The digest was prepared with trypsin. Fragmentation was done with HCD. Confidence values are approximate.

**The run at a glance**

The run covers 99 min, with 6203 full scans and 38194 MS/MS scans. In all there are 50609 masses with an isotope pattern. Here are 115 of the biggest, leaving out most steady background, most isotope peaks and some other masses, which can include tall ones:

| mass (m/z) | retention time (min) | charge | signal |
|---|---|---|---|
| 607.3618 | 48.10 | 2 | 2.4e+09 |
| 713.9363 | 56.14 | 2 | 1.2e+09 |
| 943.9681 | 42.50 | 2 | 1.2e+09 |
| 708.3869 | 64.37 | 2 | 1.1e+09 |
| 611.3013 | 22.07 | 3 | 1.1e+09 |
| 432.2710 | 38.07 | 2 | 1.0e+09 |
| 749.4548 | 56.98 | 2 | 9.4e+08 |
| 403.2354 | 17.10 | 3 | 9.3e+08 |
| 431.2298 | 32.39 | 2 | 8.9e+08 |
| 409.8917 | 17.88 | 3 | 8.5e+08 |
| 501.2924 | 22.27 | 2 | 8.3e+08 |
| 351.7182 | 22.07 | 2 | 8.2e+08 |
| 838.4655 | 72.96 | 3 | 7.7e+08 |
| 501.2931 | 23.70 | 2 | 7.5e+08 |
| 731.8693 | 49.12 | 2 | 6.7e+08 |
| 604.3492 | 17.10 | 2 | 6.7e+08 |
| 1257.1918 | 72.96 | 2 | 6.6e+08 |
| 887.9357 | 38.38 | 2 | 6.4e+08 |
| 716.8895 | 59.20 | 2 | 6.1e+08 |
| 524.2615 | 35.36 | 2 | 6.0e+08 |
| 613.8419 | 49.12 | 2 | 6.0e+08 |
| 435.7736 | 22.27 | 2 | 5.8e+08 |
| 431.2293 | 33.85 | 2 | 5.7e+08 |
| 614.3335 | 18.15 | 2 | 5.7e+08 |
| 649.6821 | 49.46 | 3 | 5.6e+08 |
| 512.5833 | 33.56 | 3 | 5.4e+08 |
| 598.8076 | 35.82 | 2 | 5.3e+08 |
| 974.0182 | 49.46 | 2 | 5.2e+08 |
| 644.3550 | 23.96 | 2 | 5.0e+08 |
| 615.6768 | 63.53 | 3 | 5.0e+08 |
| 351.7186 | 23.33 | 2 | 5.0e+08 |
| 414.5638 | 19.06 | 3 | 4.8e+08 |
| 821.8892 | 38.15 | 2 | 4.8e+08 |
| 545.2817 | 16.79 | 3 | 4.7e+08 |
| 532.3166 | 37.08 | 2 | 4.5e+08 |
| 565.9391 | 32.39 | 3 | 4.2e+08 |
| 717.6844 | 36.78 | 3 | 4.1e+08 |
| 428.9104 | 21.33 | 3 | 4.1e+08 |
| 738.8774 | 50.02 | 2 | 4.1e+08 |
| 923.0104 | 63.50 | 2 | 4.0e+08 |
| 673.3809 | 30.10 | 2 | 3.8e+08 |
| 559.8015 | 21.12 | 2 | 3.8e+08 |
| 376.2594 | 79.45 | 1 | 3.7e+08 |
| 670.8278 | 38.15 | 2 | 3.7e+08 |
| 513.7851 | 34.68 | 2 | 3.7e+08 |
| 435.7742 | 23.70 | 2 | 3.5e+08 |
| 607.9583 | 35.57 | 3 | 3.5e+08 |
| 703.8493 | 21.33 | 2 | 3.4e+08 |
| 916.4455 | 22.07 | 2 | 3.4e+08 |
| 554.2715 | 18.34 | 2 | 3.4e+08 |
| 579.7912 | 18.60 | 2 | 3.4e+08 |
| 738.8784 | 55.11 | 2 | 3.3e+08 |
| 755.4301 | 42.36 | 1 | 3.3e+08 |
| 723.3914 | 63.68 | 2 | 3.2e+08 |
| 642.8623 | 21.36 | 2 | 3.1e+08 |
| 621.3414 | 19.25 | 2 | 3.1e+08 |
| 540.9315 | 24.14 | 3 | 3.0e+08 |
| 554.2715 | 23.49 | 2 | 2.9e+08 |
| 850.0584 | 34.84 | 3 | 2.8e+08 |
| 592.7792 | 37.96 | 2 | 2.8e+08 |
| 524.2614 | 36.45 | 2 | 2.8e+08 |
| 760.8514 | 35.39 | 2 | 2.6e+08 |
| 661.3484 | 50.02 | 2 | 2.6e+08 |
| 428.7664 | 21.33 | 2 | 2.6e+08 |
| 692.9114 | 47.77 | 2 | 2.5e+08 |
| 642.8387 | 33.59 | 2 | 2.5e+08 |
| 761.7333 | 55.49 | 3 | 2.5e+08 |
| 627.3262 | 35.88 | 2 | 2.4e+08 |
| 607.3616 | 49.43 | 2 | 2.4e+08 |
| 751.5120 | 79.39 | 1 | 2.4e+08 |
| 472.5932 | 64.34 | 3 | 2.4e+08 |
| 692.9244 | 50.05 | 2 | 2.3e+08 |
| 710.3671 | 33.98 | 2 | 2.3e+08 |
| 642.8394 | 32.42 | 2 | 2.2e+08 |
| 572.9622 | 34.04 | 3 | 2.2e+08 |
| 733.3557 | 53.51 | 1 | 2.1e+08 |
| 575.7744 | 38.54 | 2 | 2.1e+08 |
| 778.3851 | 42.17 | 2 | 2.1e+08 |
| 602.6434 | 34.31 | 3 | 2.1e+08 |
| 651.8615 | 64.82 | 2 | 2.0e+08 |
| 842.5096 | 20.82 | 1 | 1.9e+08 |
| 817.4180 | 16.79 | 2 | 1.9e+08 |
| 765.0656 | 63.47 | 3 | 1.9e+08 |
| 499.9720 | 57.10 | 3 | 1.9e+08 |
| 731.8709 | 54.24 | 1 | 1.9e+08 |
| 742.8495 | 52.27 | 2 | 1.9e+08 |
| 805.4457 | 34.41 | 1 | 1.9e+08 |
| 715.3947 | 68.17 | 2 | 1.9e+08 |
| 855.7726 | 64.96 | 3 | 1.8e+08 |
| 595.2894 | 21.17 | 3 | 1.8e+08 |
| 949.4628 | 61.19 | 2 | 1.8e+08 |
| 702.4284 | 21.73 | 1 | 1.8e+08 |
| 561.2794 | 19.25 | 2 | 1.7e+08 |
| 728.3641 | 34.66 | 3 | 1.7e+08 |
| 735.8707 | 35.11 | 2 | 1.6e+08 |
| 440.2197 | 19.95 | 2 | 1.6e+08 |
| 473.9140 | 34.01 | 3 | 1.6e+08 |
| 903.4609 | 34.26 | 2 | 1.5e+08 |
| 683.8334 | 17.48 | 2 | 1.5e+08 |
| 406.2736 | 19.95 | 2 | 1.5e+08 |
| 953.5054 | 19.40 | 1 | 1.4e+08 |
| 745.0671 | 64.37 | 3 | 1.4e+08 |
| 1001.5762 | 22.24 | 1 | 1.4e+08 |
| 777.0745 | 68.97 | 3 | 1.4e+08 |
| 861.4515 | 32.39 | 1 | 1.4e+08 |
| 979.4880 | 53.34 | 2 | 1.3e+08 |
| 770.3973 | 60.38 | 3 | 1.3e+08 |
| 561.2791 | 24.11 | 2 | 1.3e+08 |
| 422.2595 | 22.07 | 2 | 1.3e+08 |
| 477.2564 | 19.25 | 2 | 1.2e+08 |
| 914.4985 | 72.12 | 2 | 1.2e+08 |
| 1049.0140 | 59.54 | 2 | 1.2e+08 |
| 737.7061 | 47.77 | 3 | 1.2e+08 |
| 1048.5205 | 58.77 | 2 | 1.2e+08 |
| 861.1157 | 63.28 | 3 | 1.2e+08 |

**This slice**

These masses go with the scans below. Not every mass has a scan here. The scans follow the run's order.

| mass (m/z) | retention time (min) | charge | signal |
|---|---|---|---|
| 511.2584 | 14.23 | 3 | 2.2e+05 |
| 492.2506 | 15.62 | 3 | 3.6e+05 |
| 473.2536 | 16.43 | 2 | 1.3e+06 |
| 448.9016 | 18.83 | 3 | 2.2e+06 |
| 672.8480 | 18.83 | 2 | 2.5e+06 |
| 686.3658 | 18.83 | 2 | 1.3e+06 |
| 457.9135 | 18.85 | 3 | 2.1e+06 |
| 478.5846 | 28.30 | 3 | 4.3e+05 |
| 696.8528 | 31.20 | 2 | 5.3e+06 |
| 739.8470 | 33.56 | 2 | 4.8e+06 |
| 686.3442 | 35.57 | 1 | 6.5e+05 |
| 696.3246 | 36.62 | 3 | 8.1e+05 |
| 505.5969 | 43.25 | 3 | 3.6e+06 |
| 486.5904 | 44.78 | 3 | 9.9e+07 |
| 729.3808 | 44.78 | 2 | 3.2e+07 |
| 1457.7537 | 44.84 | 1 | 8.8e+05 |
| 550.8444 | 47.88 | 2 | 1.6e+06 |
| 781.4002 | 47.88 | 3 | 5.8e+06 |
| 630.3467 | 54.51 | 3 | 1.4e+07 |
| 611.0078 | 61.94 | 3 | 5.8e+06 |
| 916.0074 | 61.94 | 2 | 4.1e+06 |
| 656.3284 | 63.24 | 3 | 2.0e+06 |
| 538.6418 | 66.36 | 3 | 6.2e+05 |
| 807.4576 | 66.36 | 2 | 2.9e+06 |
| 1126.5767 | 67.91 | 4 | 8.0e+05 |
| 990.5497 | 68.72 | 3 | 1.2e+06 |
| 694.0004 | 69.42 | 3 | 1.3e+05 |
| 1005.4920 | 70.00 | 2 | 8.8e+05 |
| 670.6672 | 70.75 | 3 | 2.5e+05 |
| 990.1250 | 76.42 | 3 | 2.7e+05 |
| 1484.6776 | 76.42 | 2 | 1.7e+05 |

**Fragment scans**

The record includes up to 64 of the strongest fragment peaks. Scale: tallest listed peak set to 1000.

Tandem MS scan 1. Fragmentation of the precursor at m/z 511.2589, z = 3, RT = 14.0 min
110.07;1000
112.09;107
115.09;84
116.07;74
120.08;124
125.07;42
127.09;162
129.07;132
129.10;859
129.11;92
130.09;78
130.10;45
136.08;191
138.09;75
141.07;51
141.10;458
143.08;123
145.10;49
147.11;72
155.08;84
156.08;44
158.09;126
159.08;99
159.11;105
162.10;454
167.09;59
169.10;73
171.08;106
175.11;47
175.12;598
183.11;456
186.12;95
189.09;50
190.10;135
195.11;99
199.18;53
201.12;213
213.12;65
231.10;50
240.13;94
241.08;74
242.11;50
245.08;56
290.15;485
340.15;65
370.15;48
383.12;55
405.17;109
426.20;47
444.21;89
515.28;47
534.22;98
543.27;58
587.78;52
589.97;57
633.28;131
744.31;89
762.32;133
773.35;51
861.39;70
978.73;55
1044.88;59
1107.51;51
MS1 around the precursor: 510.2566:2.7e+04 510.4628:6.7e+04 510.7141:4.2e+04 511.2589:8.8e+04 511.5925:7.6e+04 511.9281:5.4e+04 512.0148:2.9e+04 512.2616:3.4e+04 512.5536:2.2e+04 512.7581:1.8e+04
Explained peaks:
y1: 175.12
y2: 290.15
y3: 405.17
y4: 534.22
y5: 633.28
y7: 861.39
b3: 444.21
b4: 543.27
y1-NH3: 158.09
y6-H2O: 744.31
b3-H2O: 426.20
a4: 515.28
imm R-NH3: 112.09
imm R: 129.11
Peptide call: K(cam)EEVKVEVEDDR
Estimated probability: 0.45
Competing matches: KEE(cam)VKVEVEDDR, probability 0.25; (cam)-KEEVKVEVEDDR, probability 0.10; KE(cam)EVKVEVEDDR, probability 0.05
Positional isomers that this scan does not fully resolve.

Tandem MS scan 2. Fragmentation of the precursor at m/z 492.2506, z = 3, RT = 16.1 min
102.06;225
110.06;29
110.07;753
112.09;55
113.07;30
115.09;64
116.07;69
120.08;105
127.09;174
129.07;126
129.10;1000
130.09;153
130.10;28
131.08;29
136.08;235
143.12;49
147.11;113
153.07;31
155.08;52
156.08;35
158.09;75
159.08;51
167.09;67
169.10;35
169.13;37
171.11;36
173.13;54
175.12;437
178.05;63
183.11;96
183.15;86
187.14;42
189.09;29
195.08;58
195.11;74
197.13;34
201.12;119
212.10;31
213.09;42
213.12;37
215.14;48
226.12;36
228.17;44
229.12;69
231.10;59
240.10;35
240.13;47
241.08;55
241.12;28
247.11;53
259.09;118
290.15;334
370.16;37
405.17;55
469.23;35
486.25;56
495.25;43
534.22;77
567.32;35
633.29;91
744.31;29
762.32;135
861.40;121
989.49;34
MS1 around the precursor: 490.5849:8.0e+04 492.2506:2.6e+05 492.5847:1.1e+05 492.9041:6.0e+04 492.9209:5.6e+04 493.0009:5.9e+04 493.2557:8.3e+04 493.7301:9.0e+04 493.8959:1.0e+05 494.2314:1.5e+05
Explained peaks:
y1: 175.12
y2: 290.15
y3: 405.17
y4: 534.22
y5: 633.29
y6: 762.32
y7: 861.40
y8: 989.49
y8^2: 495.25
b4: 486.25
y1-NH3: 158.09
y6-H2O: 744.31
b2-H2O: 240.13
b2-NH3: 241.12
b3-NH3: 370.16
b4-NH3: 469.23
imm E: 102.06
imm R-NH3: 112.09
Peptide call: KEEVKVEVEDDR
Estimated probability: 0.99

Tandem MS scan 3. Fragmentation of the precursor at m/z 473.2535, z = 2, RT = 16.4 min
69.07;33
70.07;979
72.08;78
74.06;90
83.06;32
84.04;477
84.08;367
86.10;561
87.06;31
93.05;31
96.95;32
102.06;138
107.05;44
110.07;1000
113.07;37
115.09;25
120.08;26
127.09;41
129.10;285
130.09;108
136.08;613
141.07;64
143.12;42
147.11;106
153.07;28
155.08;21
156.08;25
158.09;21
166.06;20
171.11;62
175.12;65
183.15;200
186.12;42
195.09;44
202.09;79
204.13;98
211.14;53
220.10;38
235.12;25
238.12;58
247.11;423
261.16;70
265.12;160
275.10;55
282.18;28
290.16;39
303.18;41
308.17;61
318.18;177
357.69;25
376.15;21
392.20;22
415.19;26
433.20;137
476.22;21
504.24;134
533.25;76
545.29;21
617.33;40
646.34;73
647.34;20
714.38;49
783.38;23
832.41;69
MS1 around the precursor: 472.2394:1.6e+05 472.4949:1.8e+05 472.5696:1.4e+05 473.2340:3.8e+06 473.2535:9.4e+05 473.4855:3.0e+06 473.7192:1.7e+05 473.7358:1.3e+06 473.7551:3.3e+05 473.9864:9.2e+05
Explained peaks:
y1: 147.11
y2: 204.13
y3: 318.18
y8: 832.41
b2: 171.11
y1-H2O: 129.10
y1-NH3: 130.09
y2-H2O: 186.12
a2: 143.12
imm T: 74.06
imm E-H2O: 84.04
imm K-NH3: 84.08
imm L/I: 86.10
imm N: 87.06
imm E: 102.06
Peptide call: LGENITNGK
Estimated probability: 0.45
Competing matches: LGQSIEGGGK, probability 0.40
More than one peptide fits the precursor and some of the fragments.

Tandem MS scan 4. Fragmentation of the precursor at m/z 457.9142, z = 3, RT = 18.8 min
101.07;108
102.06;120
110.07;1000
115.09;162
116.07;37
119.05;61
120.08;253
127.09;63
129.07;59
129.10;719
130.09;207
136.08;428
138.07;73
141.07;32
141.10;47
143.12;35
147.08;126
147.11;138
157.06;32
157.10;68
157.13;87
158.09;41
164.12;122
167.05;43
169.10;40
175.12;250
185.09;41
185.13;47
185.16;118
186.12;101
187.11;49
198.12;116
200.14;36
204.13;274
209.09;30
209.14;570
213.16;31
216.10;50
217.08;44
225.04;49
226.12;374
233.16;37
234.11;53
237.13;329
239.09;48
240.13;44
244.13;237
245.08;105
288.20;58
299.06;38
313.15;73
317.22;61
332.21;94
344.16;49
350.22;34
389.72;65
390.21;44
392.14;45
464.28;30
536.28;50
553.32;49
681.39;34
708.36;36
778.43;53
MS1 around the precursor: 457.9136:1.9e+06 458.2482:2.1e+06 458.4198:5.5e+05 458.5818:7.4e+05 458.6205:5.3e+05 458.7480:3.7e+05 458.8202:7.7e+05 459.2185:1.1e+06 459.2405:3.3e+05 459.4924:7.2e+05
Explained peaks:
y1: 147.11
y2: 204.13
y3: 317.22
y4: 464.28
y6: 708.36
b2: 237.13
b3: 350.22
b5: 536.28
b7^2: 390.21
y1-H2O: 129.10
y1-NH3: 130.09
y2-H2O: 186.12
y2-NH3: 187.11
b3-H2O: 332.21
a2: 209.14
int(DEF): 392.14
imm E: 102.06
imm H: 110.07
imm F: 120.08
Peptide call: HVIGEKDEFIGK
Estimated probability: 0.99

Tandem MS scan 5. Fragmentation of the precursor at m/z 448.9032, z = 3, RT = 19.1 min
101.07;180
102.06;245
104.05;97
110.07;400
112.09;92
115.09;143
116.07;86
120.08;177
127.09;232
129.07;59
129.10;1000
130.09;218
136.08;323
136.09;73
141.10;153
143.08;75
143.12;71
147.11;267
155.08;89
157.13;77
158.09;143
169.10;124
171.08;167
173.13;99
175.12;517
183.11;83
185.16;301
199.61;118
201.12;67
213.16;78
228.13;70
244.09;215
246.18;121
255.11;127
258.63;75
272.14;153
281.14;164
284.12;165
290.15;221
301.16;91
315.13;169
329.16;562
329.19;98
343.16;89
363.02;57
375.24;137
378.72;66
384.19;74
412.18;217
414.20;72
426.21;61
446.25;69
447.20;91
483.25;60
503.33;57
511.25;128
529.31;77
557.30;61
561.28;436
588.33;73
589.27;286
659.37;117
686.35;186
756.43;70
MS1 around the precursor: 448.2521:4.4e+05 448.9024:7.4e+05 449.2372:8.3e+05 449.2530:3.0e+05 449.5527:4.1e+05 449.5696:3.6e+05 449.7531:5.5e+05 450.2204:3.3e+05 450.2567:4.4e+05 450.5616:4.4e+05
Explained peaks:
y1: 147.11
y2: 246.18
y3^2: 173.13
y5: 588.33
y6: 659.37
y7: 756.43
y7^2: 378.72
b2: 272.14
b3: 329.16
b4: 426.21
b5: 589.27
y1-H2O: 129.10
y1-NH3: 130.09
b2-NH3: 255.11
a5: 561.28
int(PAD): 284.12
int(ADQ): 315.13
int(DQV): 343.16
int(PADQ): 412.18
int(ADQV): 414.20
int(PADQV): 511.25
imm Q: 101.07
imm R-NH3: 112.09
imm Y: 136.08
Peptide call: DRGPYPADQVVK
Estimated probability: 0.99

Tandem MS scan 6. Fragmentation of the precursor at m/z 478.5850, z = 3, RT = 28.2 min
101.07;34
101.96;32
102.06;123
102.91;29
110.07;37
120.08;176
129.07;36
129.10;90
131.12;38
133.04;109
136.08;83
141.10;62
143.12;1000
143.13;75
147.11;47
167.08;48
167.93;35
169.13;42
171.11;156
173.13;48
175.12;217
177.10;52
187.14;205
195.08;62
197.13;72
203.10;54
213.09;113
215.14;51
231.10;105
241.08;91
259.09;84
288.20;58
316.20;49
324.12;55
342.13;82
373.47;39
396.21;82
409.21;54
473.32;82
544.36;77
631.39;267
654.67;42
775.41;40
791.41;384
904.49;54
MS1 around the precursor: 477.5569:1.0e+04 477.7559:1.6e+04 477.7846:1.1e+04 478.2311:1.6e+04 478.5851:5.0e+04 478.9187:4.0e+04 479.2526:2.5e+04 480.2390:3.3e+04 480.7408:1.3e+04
Explained peaks: -
Peptide call: no peptide assigned

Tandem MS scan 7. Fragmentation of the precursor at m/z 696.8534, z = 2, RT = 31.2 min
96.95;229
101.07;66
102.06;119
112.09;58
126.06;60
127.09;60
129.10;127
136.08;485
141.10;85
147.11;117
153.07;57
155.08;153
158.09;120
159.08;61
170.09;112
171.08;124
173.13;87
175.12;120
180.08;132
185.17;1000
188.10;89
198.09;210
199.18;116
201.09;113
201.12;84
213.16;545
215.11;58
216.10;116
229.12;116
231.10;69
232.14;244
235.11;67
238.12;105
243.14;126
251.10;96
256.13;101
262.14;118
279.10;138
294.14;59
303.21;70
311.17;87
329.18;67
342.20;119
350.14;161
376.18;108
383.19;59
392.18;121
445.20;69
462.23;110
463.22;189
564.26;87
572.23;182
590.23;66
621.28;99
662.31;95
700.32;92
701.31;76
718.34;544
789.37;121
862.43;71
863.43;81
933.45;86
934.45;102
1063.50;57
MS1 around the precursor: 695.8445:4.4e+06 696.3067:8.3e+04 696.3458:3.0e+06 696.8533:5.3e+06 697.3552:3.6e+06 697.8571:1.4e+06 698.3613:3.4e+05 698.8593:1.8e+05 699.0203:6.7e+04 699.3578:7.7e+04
Explained peaks:
y1: 147.11
y2: 262.14
y3: 376.18
y4: 463.22
y5: 564.26
y6: 621.28
y7: 718.34
y8: 789.37
b2: 213.16
y1-H2O: 129.10
y4-H2O: 445.20
y7-H2O: 700.32
y7-NH3: 701.31
a2: 185.17
int(PG-CO): 127.09
int(PG): 155.08
int(GT): 159.08
int(LD-CO): 201.12
int(LD): 229.12
int(YA): 235.11
int(PGT-H2O): 238.12
int(DY-CO): 251.10
int(PGT): 256.13
int(DY): 279.10
int(LLD): 342.20
int(DYA): 350.14
int(LDY): 392.18
int(PGTSND): 572.23
imm Y: 136.08
Peptide call: VLLDYAPGTSNDK
Estimated probability: 0.99

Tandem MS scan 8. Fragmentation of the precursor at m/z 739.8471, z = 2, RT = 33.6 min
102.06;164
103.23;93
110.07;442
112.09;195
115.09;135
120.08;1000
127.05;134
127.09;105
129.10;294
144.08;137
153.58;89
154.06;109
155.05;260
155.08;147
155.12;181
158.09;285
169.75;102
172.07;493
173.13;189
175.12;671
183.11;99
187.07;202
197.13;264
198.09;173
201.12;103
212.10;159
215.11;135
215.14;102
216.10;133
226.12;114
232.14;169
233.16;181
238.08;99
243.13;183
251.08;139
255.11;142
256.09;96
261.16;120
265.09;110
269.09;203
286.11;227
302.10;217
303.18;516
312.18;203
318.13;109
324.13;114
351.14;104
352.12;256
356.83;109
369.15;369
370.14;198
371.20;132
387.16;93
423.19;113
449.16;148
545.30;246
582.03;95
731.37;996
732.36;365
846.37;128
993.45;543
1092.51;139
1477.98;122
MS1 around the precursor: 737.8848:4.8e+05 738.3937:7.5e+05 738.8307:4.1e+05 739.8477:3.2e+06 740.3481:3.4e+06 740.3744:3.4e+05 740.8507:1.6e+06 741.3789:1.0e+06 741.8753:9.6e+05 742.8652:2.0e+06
Explained peaks:
y1: 175.12
y2: 232.14
y3: 303.18
y5: 545.30
y7: 731.37
y9: 993.45
b2: 172.07
b3: 286.11
b4: 387.16
y1-NH3: 158.09
y2-NH3: 215.11
b2-H2O: 154.06
b2-NH3: 155.05
b3-NH3: 269.09
b4-H2O: 369.15
b4-NH3: 370.14
a2: 144.08
int(TV-CO): 173.13
int(TV-H2O): 183.11
int(GE): 187.07
int(NT-H2O): 198.09
int(TV): 201.12
int(EL-CO): 215.14
int(NT): 216.10
int(EL): 243.13
int(DGE): 302.10
imm E: 102.06
imm R-NH3: 112.09
imm F: 120.08
Peptide call: NGNTVFDGELEAGR
Estimated probability: 0.99

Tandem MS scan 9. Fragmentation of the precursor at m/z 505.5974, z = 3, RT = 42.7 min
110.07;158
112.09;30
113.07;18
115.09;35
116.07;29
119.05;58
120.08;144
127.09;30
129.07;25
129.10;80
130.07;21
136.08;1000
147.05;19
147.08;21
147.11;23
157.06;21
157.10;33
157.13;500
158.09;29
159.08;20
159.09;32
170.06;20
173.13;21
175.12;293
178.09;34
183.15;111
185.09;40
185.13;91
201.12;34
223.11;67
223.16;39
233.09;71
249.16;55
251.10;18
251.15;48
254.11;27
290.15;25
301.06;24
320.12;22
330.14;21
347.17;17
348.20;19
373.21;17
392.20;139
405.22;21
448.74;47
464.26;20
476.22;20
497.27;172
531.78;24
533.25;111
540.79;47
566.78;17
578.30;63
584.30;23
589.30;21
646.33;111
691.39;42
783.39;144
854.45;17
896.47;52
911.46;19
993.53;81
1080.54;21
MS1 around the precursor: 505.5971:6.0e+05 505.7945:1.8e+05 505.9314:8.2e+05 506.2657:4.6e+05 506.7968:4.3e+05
Explained peaks:
y1: 175.12
y2: 347.17
y3: 533.25
y4: 646.33
y5: 783.39
y5^2: 392.20
y6: 896.47
y6^2: 448.74
y7: 993.53
y7^2: 497.27
y8^2: 540.79
y9^2: 584.30
b2: 185.13
y1-NH3: 158.09
y2-NH3: 330.14
y8-H2O^2: 531.78
a2: 157.13
int(SP-CO): 157.10
int(SP): 185.09
int(YS-CO): 223.11
int(IH-CO): 223.16
int(YS-H2O): 233.09
int(YS): 251.10
int(IH): 251.15
int(PIH): 348.20
imm H: 110.07
imm R-NH3: 112.09
imm Y: 136.08
imm W: 159.09
Peptide call: ALYSSPIHIWD(cam)R
Estimated probability: 0.70

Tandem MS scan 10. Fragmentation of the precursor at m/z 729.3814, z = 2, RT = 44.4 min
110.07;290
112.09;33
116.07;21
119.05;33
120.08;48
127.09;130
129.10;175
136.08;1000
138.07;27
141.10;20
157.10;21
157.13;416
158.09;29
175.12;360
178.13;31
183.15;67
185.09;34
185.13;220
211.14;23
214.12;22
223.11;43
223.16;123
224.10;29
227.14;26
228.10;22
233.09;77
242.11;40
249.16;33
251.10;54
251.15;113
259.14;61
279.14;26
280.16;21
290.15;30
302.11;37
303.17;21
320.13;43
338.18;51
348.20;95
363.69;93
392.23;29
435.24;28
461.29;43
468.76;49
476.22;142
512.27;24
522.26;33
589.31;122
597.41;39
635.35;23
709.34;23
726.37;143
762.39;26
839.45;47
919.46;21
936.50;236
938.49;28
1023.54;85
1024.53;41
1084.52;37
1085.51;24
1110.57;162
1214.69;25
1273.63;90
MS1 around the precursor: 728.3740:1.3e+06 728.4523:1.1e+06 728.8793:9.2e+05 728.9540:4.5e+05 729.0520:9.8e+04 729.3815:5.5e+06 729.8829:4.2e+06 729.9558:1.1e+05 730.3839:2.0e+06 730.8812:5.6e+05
Explained peaks:
y1: 175.12
y2: 290.15
y3: 476.22
y4: 589.31
y5: 726.37
y6: 839.45
y7: 936.50
y7^2: 468.76
y8: 1023.54
y8^2: 512.27
y9: 1110.57
y10: 1273.63
b2: 185.13
y1-NH3: 158.09
y5-NH3: 709.34
a2: 157.13
int(SP-CO): 157.10
int(PI-CO): 183.15
int(SP): 185.09
int(PI): 211.14
int(YS-CO): 223.11
int(IH-CO): 223.16
int(YS-H2O): 233.09
int(YS): 251.10
int(IH): 251.15
int(WD): 302.11
int(PIH): 348.20
int(SPIH): 435.24
int(PIHI): 461.29
int(PIHIWD): 762.39
imm H: 110.07
imm R-NH3: 112.09
imm Y: 136.08
Peptide call: ALYSSPIHIWDR
Estimated probability: 0.99

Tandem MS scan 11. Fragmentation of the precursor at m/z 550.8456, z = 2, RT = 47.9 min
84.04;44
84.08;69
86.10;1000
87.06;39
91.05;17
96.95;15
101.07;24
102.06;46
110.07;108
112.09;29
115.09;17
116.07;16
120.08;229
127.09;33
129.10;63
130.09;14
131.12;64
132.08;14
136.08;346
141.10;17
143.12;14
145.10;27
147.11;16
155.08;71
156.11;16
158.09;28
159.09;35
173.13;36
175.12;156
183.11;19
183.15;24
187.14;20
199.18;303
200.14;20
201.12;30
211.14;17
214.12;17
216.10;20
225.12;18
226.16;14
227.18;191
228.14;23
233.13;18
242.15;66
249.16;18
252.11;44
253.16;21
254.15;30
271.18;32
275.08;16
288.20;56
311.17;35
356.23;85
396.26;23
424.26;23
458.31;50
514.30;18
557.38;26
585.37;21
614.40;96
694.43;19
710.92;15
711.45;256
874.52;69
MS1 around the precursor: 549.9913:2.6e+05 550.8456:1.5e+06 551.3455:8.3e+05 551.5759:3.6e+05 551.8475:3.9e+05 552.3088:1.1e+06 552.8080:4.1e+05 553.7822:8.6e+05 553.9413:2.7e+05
Explained peaks:
y1: 175.12
y2: 288.20
y4: 458.31
y5: 557.38
y6: 614.40
y7: 711.45
y7^2: 356.23
y8: 874.52
b2: 227.18
y1-NH3: 158.09
y2-NH3: 271.18
y7-NH3: 694.43
a2: 199.18
int(PG-CO): 127.09
int(PG): 155.08
int(GVG): 214.12
int(PGV): 254.15
int(PGVG): 311.17
int(PGVGI): 424.26
imm L/I: 86.10
imm R-NH3: 112.09
imm Y: 136.08
Peptide call: ILYPGVGILR
Estimated probability: 0.99

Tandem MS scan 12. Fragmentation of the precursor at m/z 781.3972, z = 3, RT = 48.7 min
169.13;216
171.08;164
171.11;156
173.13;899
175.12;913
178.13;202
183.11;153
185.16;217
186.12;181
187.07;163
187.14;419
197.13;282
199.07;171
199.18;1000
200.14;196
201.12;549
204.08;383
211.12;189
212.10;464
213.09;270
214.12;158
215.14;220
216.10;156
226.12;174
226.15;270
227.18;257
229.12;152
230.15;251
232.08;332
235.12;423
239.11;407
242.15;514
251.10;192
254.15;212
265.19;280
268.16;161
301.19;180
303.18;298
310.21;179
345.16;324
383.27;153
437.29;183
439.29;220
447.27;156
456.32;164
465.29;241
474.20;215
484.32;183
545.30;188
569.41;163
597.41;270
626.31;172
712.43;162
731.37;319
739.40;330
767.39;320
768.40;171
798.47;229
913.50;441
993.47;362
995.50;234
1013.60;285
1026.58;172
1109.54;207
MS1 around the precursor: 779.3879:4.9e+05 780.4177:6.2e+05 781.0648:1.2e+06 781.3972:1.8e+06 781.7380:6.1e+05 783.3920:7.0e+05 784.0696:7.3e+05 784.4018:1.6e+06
Explained peaks: -
Peptide call: unknown

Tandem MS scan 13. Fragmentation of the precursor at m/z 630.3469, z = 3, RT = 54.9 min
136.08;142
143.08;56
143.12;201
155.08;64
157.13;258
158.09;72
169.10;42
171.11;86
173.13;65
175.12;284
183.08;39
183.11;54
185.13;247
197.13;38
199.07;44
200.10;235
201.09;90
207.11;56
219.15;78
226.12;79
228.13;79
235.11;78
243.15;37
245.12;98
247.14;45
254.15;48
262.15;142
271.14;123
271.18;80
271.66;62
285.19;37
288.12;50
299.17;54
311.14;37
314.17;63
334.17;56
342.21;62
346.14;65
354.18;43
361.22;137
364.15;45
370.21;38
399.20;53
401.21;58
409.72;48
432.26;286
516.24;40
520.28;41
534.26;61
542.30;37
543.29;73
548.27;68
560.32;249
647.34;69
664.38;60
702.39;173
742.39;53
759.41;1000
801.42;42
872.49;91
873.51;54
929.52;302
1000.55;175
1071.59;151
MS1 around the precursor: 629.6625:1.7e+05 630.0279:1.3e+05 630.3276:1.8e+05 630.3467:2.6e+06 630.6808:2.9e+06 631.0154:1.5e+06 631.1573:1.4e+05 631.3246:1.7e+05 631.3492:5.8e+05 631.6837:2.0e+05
Explained peaks:
y1: 175.12
y2: 262.15
y3: 361.22
y4: 432.26
y5: 560.32
y7: 702.39
y8: 759.41
y9: 872.49
y10: 929.52
y11: 1000.55
y12: 1071.59
b2: 185.13
b3: 314.17
b5: 548.27
b6: 647.34
b7^2: 409.72
y1-NH3: 158.09
y2-NH3: 245.12
y5-H2O: 542.30
y5-NH3: 543.29
y5-H2O^2: 271.66
y8-NH3: 742.39
b7-NH3: 801.42
b7-NH3^2: 401.21
a2: 157.13
a5: 520.28
int(AA): 143.08
int(GI-CO): 143.12
int(GI): 171.11
int(AE-H2O): 183.08
int(AQ): 200.10
int(AE): 201.09
int(SF-CO): 207.11
int(FV-CO): 219.15
int(GIG): 228.13
int(SF): 235.11
int(K(carb)A): 243.15
int(FV): 247.14
int(AAQ): 271.14
int(VK(carb)): 271.18
int(AES): 288.12
int(QAV): 299.17
int(SFV): 334.17
int(VK(carb)A): 342.21
int(ESF-H2O): 346.14
int(ESF): 364.15
int(AQAV): 370.21
Peptide call: IAESFVK(carb)AAGIGAAQAVSR
Estimated probability: 0.90

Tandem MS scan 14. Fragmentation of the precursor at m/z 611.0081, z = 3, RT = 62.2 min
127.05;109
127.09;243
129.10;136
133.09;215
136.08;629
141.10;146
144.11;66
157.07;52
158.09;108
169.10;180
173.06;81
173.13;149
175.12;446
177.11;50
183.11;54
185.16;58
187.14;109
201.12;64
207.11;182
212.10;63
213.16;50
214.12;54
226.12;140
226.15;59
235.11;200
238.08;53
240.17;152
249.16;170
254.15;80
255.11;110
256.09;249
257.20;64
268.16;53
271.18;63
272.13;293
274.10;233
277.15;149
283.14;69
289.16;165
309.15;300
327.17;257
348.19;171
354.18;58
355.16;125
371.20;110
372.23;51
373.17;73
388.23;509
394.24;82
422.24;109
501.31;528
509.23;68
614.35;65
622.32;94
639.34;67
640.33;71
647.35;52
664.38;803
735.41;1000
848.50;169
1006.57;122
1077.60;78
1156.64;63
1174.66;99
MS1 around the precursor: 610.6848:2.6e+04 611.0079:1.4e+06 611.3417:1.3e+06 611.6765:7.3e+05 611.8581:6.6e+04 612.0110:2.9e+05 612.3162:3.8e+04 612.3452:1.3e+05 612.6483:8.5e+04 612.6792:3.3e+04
Explained peaks:
y1: 175.12
y2: 289.16
y3: 388.23
y4: 501.31
y5: 664.38
y6: 735.41
y7: 848.50
y9: 1006.57
y10: 1077.60
y11: 1174.66
b2: 173.06
b3: 274.10
b4: 373.17
y1-NH3: 158.09
y2-NH3: 272.13
y3-NH3: 371.20
y5-NH3: 647.35
y11-H2O: 1156.64
b3-H2O: 256.09
b4-H2O: 355.16
b6-H2O: 639.34
b6-NH3: 640.33
int(PA-CO): 141.10
int(PA): 169.10
int(TV-CO): 173.13
int(TV-H2O): 183.11
int(LV-CO): 185.16
int(TV): 201.12
int(AY-CO): 207.11
int(LV): 213.16
int(VN): 214.12
int(PAG): 226.12
int(AY): 235.11
int(YL-CO): 249.16
int(VK(carb)): 271.18
int(YL): 277.15
int(PAGT): 327.17
int(IAY): 348.19
imm Y: 136.08
Peptide call: GDTVK(carb)LPAGTIAYLVNR
Estimated probability: 0.90

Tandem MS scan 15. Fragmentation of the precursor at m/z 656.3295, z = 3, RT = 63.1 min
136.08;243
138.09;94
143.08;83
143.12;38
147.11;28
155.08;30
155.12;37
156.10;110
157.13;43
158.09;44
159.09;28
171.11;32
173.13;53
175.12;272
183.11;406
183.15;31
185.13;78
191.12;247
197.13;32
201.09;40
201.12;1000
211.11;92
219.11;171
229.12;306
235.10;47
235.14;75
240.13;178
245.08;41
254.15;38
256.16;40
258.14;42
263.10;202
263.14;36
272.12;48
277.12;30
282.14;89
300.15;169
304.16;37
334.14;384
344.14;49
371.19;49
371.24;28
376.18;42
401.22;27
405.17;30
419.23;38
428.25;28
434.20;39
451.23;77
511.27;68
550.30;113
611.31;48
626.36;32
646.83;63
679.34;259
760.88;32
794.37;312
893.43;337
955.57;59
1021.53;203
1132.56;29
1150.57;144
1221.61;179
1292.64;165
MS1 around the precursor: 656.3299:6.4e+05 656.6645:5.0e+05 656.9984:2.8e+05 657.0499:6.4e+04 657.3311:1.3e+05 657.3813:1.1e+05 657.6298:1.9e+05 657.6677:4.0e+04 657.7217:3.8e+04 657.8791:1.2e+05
Explained peaks:
y1: 175.12
y2: 304.16
y3: 451.23
y4: 550.30
y5: 679.34
y6: 794.37
y7: 893.43
y8: 1021.53
y8^2: 511.27
y9: 1150.57
y10: 1221.61
y10^2: 611.31
y11: 1292.64
y11^2: 646.83
y13^2: 760.88
b2: 229.12
b3: 300.15
y1-NH3: 158.09
y3-NH3: 434.20
y9-H2O: 1132.56
b2-H2O: 211.11
b3-H2O: 282.14
a2: 201.12
int(AA): 143.08
int(VA-CO): 143.12
int(IA-CO): 157.13
int(VA): 171.11
int(IA): 185.13
int(AF-CO): 191.12
int(AE): 201.09
int(AF): 219.11
int(EK-H2O): 240.13
int(DE): 245.08
int(IAA): 256.16
int(EK): 258.14
int(FD): 263.10
int(AAE): 272.12
int(FE): 277.12
int(AFD): 334.14
int(VDE): 344.14
int(DIAA): 371.19
int(FDI): 376.18
int(AEKV): 428.25
Peptide call: EVAFDIAAEKVDEVFER
Estimated probability: 0.99

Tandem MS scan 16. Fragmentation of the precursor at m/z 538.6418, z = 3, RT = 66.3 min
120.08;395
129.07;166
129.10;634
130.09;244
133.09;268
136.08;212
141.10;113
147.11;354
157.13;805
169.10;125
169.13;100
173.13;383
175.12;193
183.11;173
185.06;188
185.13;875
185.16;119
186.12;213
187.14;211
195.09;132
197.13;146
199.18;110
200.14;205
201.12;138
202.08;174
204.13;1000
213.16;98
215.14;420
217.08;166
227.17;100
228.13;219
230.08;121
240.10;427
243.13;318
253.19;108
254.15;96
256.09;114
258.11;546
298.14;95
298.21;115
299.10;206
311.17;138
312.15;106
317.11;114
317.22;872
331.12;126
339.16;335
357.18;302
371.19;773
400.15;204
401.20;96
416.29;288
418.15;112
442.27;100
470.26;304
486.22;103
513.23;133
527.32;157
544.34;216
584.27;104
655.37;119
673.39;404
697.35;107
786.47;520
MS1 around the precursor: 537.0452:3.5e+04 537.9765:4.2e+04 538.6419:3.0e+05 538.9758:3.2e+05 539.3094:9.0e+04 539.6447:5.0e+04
Explained peaks:
y1: 147.11
y2: 204.13
y3: 317.22
y4: 416.29
y5: 544.34
y6: 673.39
y7: 786.47
b2: 185.13
b3: 298.21
y1-H2O: 129.10
y1-NH3: 130.09
y2-H2O: 186.12
y5-NH3: 527.32
y6-H2O: 655.37
b7-H2O: 697.35
a2: 157.13
int(DNS-H2O): 299.10
int(DNS): 317.11
int(TDN): 331.12
int(EQV-H2O): 339.16
int(EQV): 357.18
int(IEQ): 371.19
int(ALTD): 401.20
int(TDNS): 418.15
int(IEQV): 470.26
Peptide call: IALTDNSIIEQVLGK
Estimated probability: 0.99

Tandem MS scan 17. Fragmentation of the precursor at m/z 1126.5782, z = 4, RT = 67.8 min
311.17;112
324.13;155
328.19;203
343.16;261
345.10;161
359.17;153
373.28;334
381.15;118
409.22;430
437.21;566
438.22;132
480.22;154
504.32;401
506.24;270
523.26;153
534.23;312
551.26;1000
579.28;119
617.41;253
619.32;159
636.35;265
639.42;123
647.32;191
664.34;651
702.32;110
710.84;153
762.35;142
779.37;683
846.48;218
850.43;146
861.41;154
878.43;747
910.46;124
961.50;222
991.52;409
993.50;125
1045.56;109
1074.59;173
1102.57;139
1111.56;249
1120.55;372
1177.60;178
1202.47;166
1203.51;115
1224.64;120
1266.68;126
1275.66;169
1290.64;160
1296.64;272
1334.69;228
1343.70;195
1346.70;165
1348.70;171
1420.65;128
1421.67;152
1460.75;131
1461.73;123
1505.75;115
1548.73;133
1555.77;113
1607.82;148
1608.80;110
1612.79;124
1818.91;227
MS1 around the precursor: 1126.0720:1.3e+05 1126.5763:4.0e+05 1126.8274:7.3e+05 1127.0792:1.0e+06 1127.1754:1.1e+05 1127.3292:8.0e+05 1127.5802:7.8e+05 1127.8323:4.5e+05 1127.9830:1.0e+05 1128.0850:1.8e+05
Explained peaks: -
Peptide call: unknown

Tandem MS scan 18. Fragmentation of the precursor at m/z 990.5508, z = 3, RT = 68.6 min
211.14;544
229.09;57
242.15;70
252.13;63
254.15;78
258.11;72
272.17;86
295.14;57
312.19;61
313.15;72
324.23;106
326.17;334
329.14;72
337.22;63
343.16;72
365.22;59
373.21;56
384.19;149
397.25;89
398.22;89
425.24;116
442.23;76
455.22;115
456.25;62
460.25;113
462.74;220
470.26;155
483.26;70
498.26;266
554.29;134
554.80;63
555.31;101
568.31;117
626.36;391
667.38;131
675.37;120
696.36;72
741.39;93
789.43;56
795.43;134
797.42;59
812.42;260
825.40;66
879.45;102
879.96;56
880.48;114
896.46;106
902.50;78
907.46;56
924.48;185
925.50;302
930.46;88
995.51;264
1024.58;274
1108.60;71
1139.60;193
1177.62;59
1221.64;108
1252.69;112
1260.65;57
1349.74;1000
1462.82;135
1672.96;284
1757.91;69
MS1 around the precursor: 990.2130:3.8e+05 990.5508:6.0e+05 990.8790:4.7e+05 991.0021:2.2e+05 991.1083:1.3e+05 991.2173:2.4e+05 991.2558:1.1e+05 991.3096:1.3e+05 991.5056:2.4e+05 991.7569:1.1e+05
Explained peaks:
y3: 373.21
y4: 470.26
y5: 626.36
y6: 741.39
y7: 812.42
y8: 925.50
y9: 1024.58
y10: 1139.60
y11: 1252.69
y12: 1349.74
y12^2: 675.37
y13: 1462.82
y15: 1672.96
b5: 483.26
b6: 554.29
b7: 667.38
b8: 795.43
b9: 924.48
b10: 995.51
b11: 1108.60
b9-NH3: 907.46
b12-H2O: 1177.62
int(PI): 211.14
int(LQ): 242.15
int(QE): 258.11
int(PTN-H2O): 295.14
int(TPI): 312.19
int(PTN): 313.15
int(PIL): 324.23
int(PLD): 326.17
int(QEA): 329.14
int(PTNA): 384.19
int(PLDV): 425.24
int(ALQE): 442.23
int(PTNAAL): 568.31
Peptide call: VPTNAALQEALSTPILPLDVLADRPPEK via the M+1 peak
Estimated probability: 0.85
Competing matches: PVTNAALQEALSTPILPLDVLADRPPEK via the M+1 peak, probability 0.15
The peaks leave doubt about the order of one residue pair.

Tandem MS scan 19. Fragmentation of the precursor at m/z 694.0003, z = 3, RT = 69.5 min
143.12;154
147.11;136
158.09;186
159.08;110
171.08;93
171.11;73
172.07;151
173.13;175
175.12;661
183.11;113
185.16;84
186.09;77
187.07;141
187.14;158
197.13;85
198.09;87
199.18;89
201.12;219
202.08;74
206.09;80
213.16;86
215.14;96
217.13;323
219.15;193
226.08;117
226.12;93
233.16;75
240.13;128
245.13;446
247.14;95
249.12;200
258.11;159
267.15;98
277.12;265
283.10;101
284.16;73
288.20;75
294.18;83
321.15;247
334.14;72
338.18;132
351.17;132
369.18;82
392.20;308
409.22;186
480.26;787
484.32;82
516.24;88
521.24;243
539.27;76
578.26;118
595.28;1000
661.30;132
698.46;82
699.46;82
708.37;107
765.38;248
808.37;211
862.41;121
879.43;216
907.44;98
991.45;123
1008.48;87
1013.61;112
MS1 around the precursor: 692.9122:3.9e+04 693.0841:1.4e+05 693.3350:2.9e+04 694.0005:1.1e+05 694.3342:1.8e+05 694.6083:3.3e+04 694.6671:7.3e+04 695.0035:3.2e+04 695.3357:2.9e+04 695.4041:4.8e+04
Explained peaks:
y1: 175.12
y2: 338.18
y3: 409.22
y4: 480.26
y5: 595.28
y6: 708.37
y7: 765.38
y8: 879.43
y9: 1008.48
b2: 245.13
b3: 392.20
b4: 539.27
y1-NH3: 158.09
y2-NH3: 321.15
y8-NH3: 862.41
y9-NH3: 991.45
b7-H2O: 808.37
b8-H2O: 907.44
a2: 217.13
int(GI-CO): 143.12
int(GT): 159.08
int(GI): 171.11
int(NG): 172.07
int(TV-CO): 173.13
int(TV-H2O): 183.11
int(EG): 187.07
int(TV): 201.12
int(VF-CO): 219.15
int(VF): 247.14
int(FE-CO): 249.12
int(DAA): 258.11
int(FE): 277.12
int(FEG): 334.14
int(PFFE): 521.24
int(PFFEG): 578.26
Peptide call: FPFFEGTVFENGIDAAYR
Estimated probability: 0.99

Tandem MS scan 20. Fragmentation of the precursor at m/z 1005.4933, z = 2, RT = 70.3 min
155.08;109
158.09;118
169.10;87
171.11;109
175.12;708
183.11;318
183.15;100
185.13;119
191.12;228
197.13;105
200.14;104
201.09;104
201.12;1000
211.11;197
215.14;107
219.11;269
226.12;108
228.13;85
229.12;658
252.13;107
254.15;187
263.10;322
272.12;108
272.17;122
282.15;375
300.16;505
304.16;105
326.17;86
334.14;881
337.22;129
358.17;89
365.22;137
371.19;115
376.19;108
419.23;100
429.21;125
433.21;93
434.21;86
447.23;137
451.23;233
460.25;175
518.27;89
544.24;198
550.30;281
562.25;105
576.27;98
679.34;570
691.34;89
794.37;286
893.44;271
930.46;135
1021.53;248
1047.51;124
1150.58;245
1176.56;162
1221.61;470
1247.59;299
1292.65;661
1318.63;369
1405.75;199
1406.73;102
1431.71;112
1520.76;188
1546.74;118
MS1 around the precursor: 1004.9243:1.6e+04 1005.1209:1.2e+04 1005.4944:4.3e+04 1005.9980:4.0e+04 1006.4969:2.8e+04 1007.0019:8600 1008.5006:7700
Explained peaks: -
Peptide call: no reliable match

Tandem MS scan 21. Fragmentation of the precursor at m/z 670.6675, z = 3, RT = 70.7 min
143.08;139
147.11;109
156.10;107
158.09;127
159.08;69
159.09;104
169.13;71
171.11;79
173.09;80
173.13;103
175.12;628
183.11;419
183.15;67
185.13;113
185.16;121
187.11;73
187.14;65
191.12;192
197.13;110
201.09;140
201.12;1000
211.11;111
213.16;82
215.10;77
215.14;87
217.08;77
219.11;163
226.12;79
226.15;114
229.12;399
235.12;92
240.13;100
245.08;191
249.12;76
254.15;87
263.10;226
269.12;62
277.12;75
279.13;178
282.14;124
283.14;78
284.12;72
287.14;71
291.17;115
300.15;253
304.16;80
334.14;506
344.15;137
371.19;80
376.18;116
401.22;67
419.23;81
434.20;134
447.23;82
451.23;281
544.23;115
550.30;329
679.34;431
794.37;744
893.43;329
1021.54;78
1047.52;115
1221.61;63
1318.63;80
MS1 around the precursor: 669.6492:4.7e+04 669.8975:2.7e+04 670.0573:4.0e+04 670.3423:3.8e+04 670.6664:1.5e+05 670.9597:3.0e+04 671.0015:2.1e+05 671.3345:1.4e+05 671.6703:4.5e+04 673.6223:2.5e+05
Explained peaks: -
Peptide call: unidentified

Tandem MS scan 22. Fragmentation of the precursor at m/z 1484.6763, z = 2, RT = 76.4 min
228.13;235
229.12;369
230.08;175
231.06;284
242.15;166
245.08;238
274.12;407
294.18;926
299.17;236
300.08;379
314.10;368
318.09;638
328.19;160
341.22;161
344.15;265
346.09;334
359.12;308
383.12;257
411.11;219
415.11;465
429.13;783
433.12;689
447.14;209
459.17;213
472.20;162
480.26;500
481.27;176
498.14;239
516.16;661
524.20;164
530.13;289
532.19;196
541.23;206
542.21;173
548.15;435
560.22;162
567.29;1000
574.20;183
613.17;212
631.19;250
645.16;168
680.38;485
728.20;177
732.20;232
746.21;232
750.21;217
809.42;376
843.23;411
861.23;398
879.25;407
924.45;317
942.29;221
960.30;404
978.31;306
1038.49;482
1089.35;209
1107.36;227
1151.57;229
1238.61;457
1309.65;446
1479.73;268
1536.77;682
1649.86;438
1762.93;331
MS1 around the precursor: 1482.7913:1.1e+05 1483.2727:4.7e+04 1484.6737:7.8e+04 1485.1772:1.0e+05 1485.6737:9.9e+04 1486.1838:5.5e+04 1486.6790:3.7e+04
Explained peaks:
y2: 294.18
y3: 480.26
y4: 567.29
y5: 680.38
y6: 809.42
y7: 924.45
y8: 1038.49
y9: 1151.57
y10: 1238.61
y11: 1309.65
y13: 1479.73
y14: 1536.77
y15: 1649.86
y16: 1762.93
b4: 447.14
b8: 879.25
b9: 978.31
b10: 1107.36
b3-H2O: 314.10
b4-H2O: 429.13
b5-H2O: 516.16
b6-H2O: 631.19
b7-H2O: 746.21
b8-H2O: 861.23
b9-H2O: 960.30
b10-H2O: 1089.35
int(LN): 228.13
int(VE): 229.12
int(ND): 230.08
int(DD): 231.06
int(GIA): 242.15
int(DE): 245.08
int(SW): 274.12
int(GGIA): 299.17
int(SDD-H2O): 300.08
int(SDD): 318.09
int(VEV): 328.19
int(ILGG): 341.22
int(DVE): 344.15
int(DDD): 346.09
int(NDE): 359.12
int(DDSD): 433.12
int(DDVE): 459.17
int(LNDE): 472.20
Peptide call: ESDDSDDDVEVILGGIASLNDELSWFK
Estimated probability: 0.99

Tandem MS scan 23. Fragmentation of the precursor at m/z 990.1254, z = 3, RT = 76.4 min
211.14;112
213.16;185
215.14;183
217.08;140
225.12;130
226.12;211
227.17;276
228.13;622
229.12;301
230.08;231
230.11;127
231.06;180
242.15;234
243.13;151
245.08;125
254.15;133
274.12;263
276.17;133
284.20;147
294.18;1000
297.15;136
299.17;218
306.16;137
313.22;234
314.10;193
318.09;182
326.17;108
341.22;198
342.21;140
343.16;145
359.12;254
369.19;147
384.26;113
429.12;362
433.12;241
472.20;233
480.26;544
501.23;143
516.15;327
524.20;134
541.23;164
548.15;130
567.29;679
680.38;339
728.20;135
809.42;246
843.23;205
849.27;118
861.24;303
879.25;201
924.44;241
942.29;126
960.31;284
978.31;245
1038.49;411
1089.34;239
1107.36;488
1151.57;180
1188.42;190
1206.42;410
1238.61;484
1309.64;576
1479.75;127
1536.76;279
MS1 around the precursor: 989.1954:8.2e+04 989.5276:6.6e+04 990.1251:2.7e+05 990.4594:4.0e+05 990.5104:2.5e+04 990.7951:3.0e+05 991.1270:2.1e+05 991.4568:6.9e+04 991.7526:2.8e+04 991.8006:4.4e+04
Same neutral mass as scan 22, in a different charge state and at about the same time. Shared peaks include that scan's y6, y7, y8, y9, y10, y11, y13 and y14.
Explained peaks:
y2: 294.18
y3: 480.26
y4: 567.29
y5: 680.38
y6: 809.42
y7: 924.44
y8: 1038.49
y9: 1151.57
y10: 1238.61
y11: 1309.64
y13: 1479.75
y14: 1536.76
b2: 217.08
b8: 879.25
b9: 978.31
b10: 1107.36
b11: 1206.42
y2-H2O: 276.17
b3-H2O: 314.10
b4-H2O: 429.12
b5-H2O: 516.15
b8-H2O: 861.24
b9-H2O: 960.31
b10-H2O: 1089.34
b11-H2O: 1188.42
int(VI): 213.16
int(EL-CO): 215.14
int(EL-H2O): 225.12
int(IL): 227.17
int(LN): 228.13
int(VE): 229.12
int(ND): 230.08
int(DD): 231.06
int(GIA): 242.15
int(EL): 243.13
int(DE): 245.08
int(SW): 274.12
int(ILG): 284.20
int(GGIA): 299.17
int(SDD): 318.09
int(ILGG): 341.22
int(LND): 343.16
int(NDE): 359.12
int(DDSD): 433.12
int(LNDE): 472.20
Peptide call: ESDDSDDDVEVILGGIASLNDELSWFK
Estimated probability: 0.99

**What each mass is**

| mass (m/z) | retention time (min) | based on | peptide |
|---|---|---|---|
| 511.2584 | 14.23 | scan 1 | K(cam)EEVKVEVEDDR (site uncertain) |
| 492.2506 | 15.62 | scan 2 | KEEVKVEVEDDR |
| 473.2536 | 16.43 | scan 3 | LGENITNGK (only a guess) |
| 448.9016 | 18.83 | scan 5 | DRGPYPADQVVK |
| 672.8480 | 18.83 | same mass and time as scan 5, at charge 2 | DRGPYPADQVVK |
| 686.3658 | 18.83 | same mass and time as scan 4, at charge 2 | HVIGEKDEFIGK |
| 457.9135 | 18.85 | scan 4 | HVIGEKDEFIGK |
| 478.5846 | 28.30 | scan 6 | no label |
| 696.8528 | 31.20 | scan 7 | VLLDYAPGTSNDK |
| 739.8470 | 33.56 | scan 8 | NGNTVFDGELEAGR |
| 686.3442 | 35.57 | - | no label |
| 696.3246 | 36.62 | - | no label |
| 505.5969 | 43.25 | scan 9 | ALYSSPIHIWD(cam)R (uncertain) |
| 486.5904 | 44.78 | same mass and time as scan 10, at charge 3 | ALYSSPIHIWDR |
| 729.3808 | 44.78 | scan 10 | ALYSSPIHIWDR |
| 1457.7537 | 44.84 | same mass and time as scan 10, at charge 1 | ALYSSPIHIWDR |
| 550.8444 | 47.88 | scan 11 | ILYPGVGILR |
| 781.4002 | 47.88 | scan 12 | no label |
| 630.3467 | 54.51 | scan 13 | IAESFVK(carb)AAGIGAAQAVSR |
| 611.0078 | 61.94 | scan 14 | GDTVK(carb)LPAGTIAYLVNR |
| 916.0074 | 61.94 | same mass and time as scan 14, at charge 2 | GDTVK(carb)LPAGTIAYLVNR |
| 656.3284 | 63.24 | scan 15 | EVAFDIAAEKVDEVFER |
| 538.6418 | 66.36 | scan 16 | IALTDNSIIEQVLGK |
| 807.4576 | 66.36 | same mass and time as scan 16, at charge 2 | IALTDNSIIEQVLGK |
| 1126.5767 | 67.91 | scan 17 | no label |
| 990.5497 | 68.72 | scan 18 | VPTNAALQEALSTPILPLDVLADRPPEK via the M+1 peak |
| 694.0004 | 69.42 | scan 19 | FPFFEGTVFENGIDAAYR |
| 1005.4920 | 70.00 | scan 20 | no label |
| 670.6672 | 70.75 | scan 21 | no label |
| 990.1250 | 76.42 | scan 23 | ESDDSDDDVEVILGGIASLNDELSWFK |
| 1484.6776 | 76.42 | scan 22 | ESDDSDDDVEVILGGIASLNDELSWFK |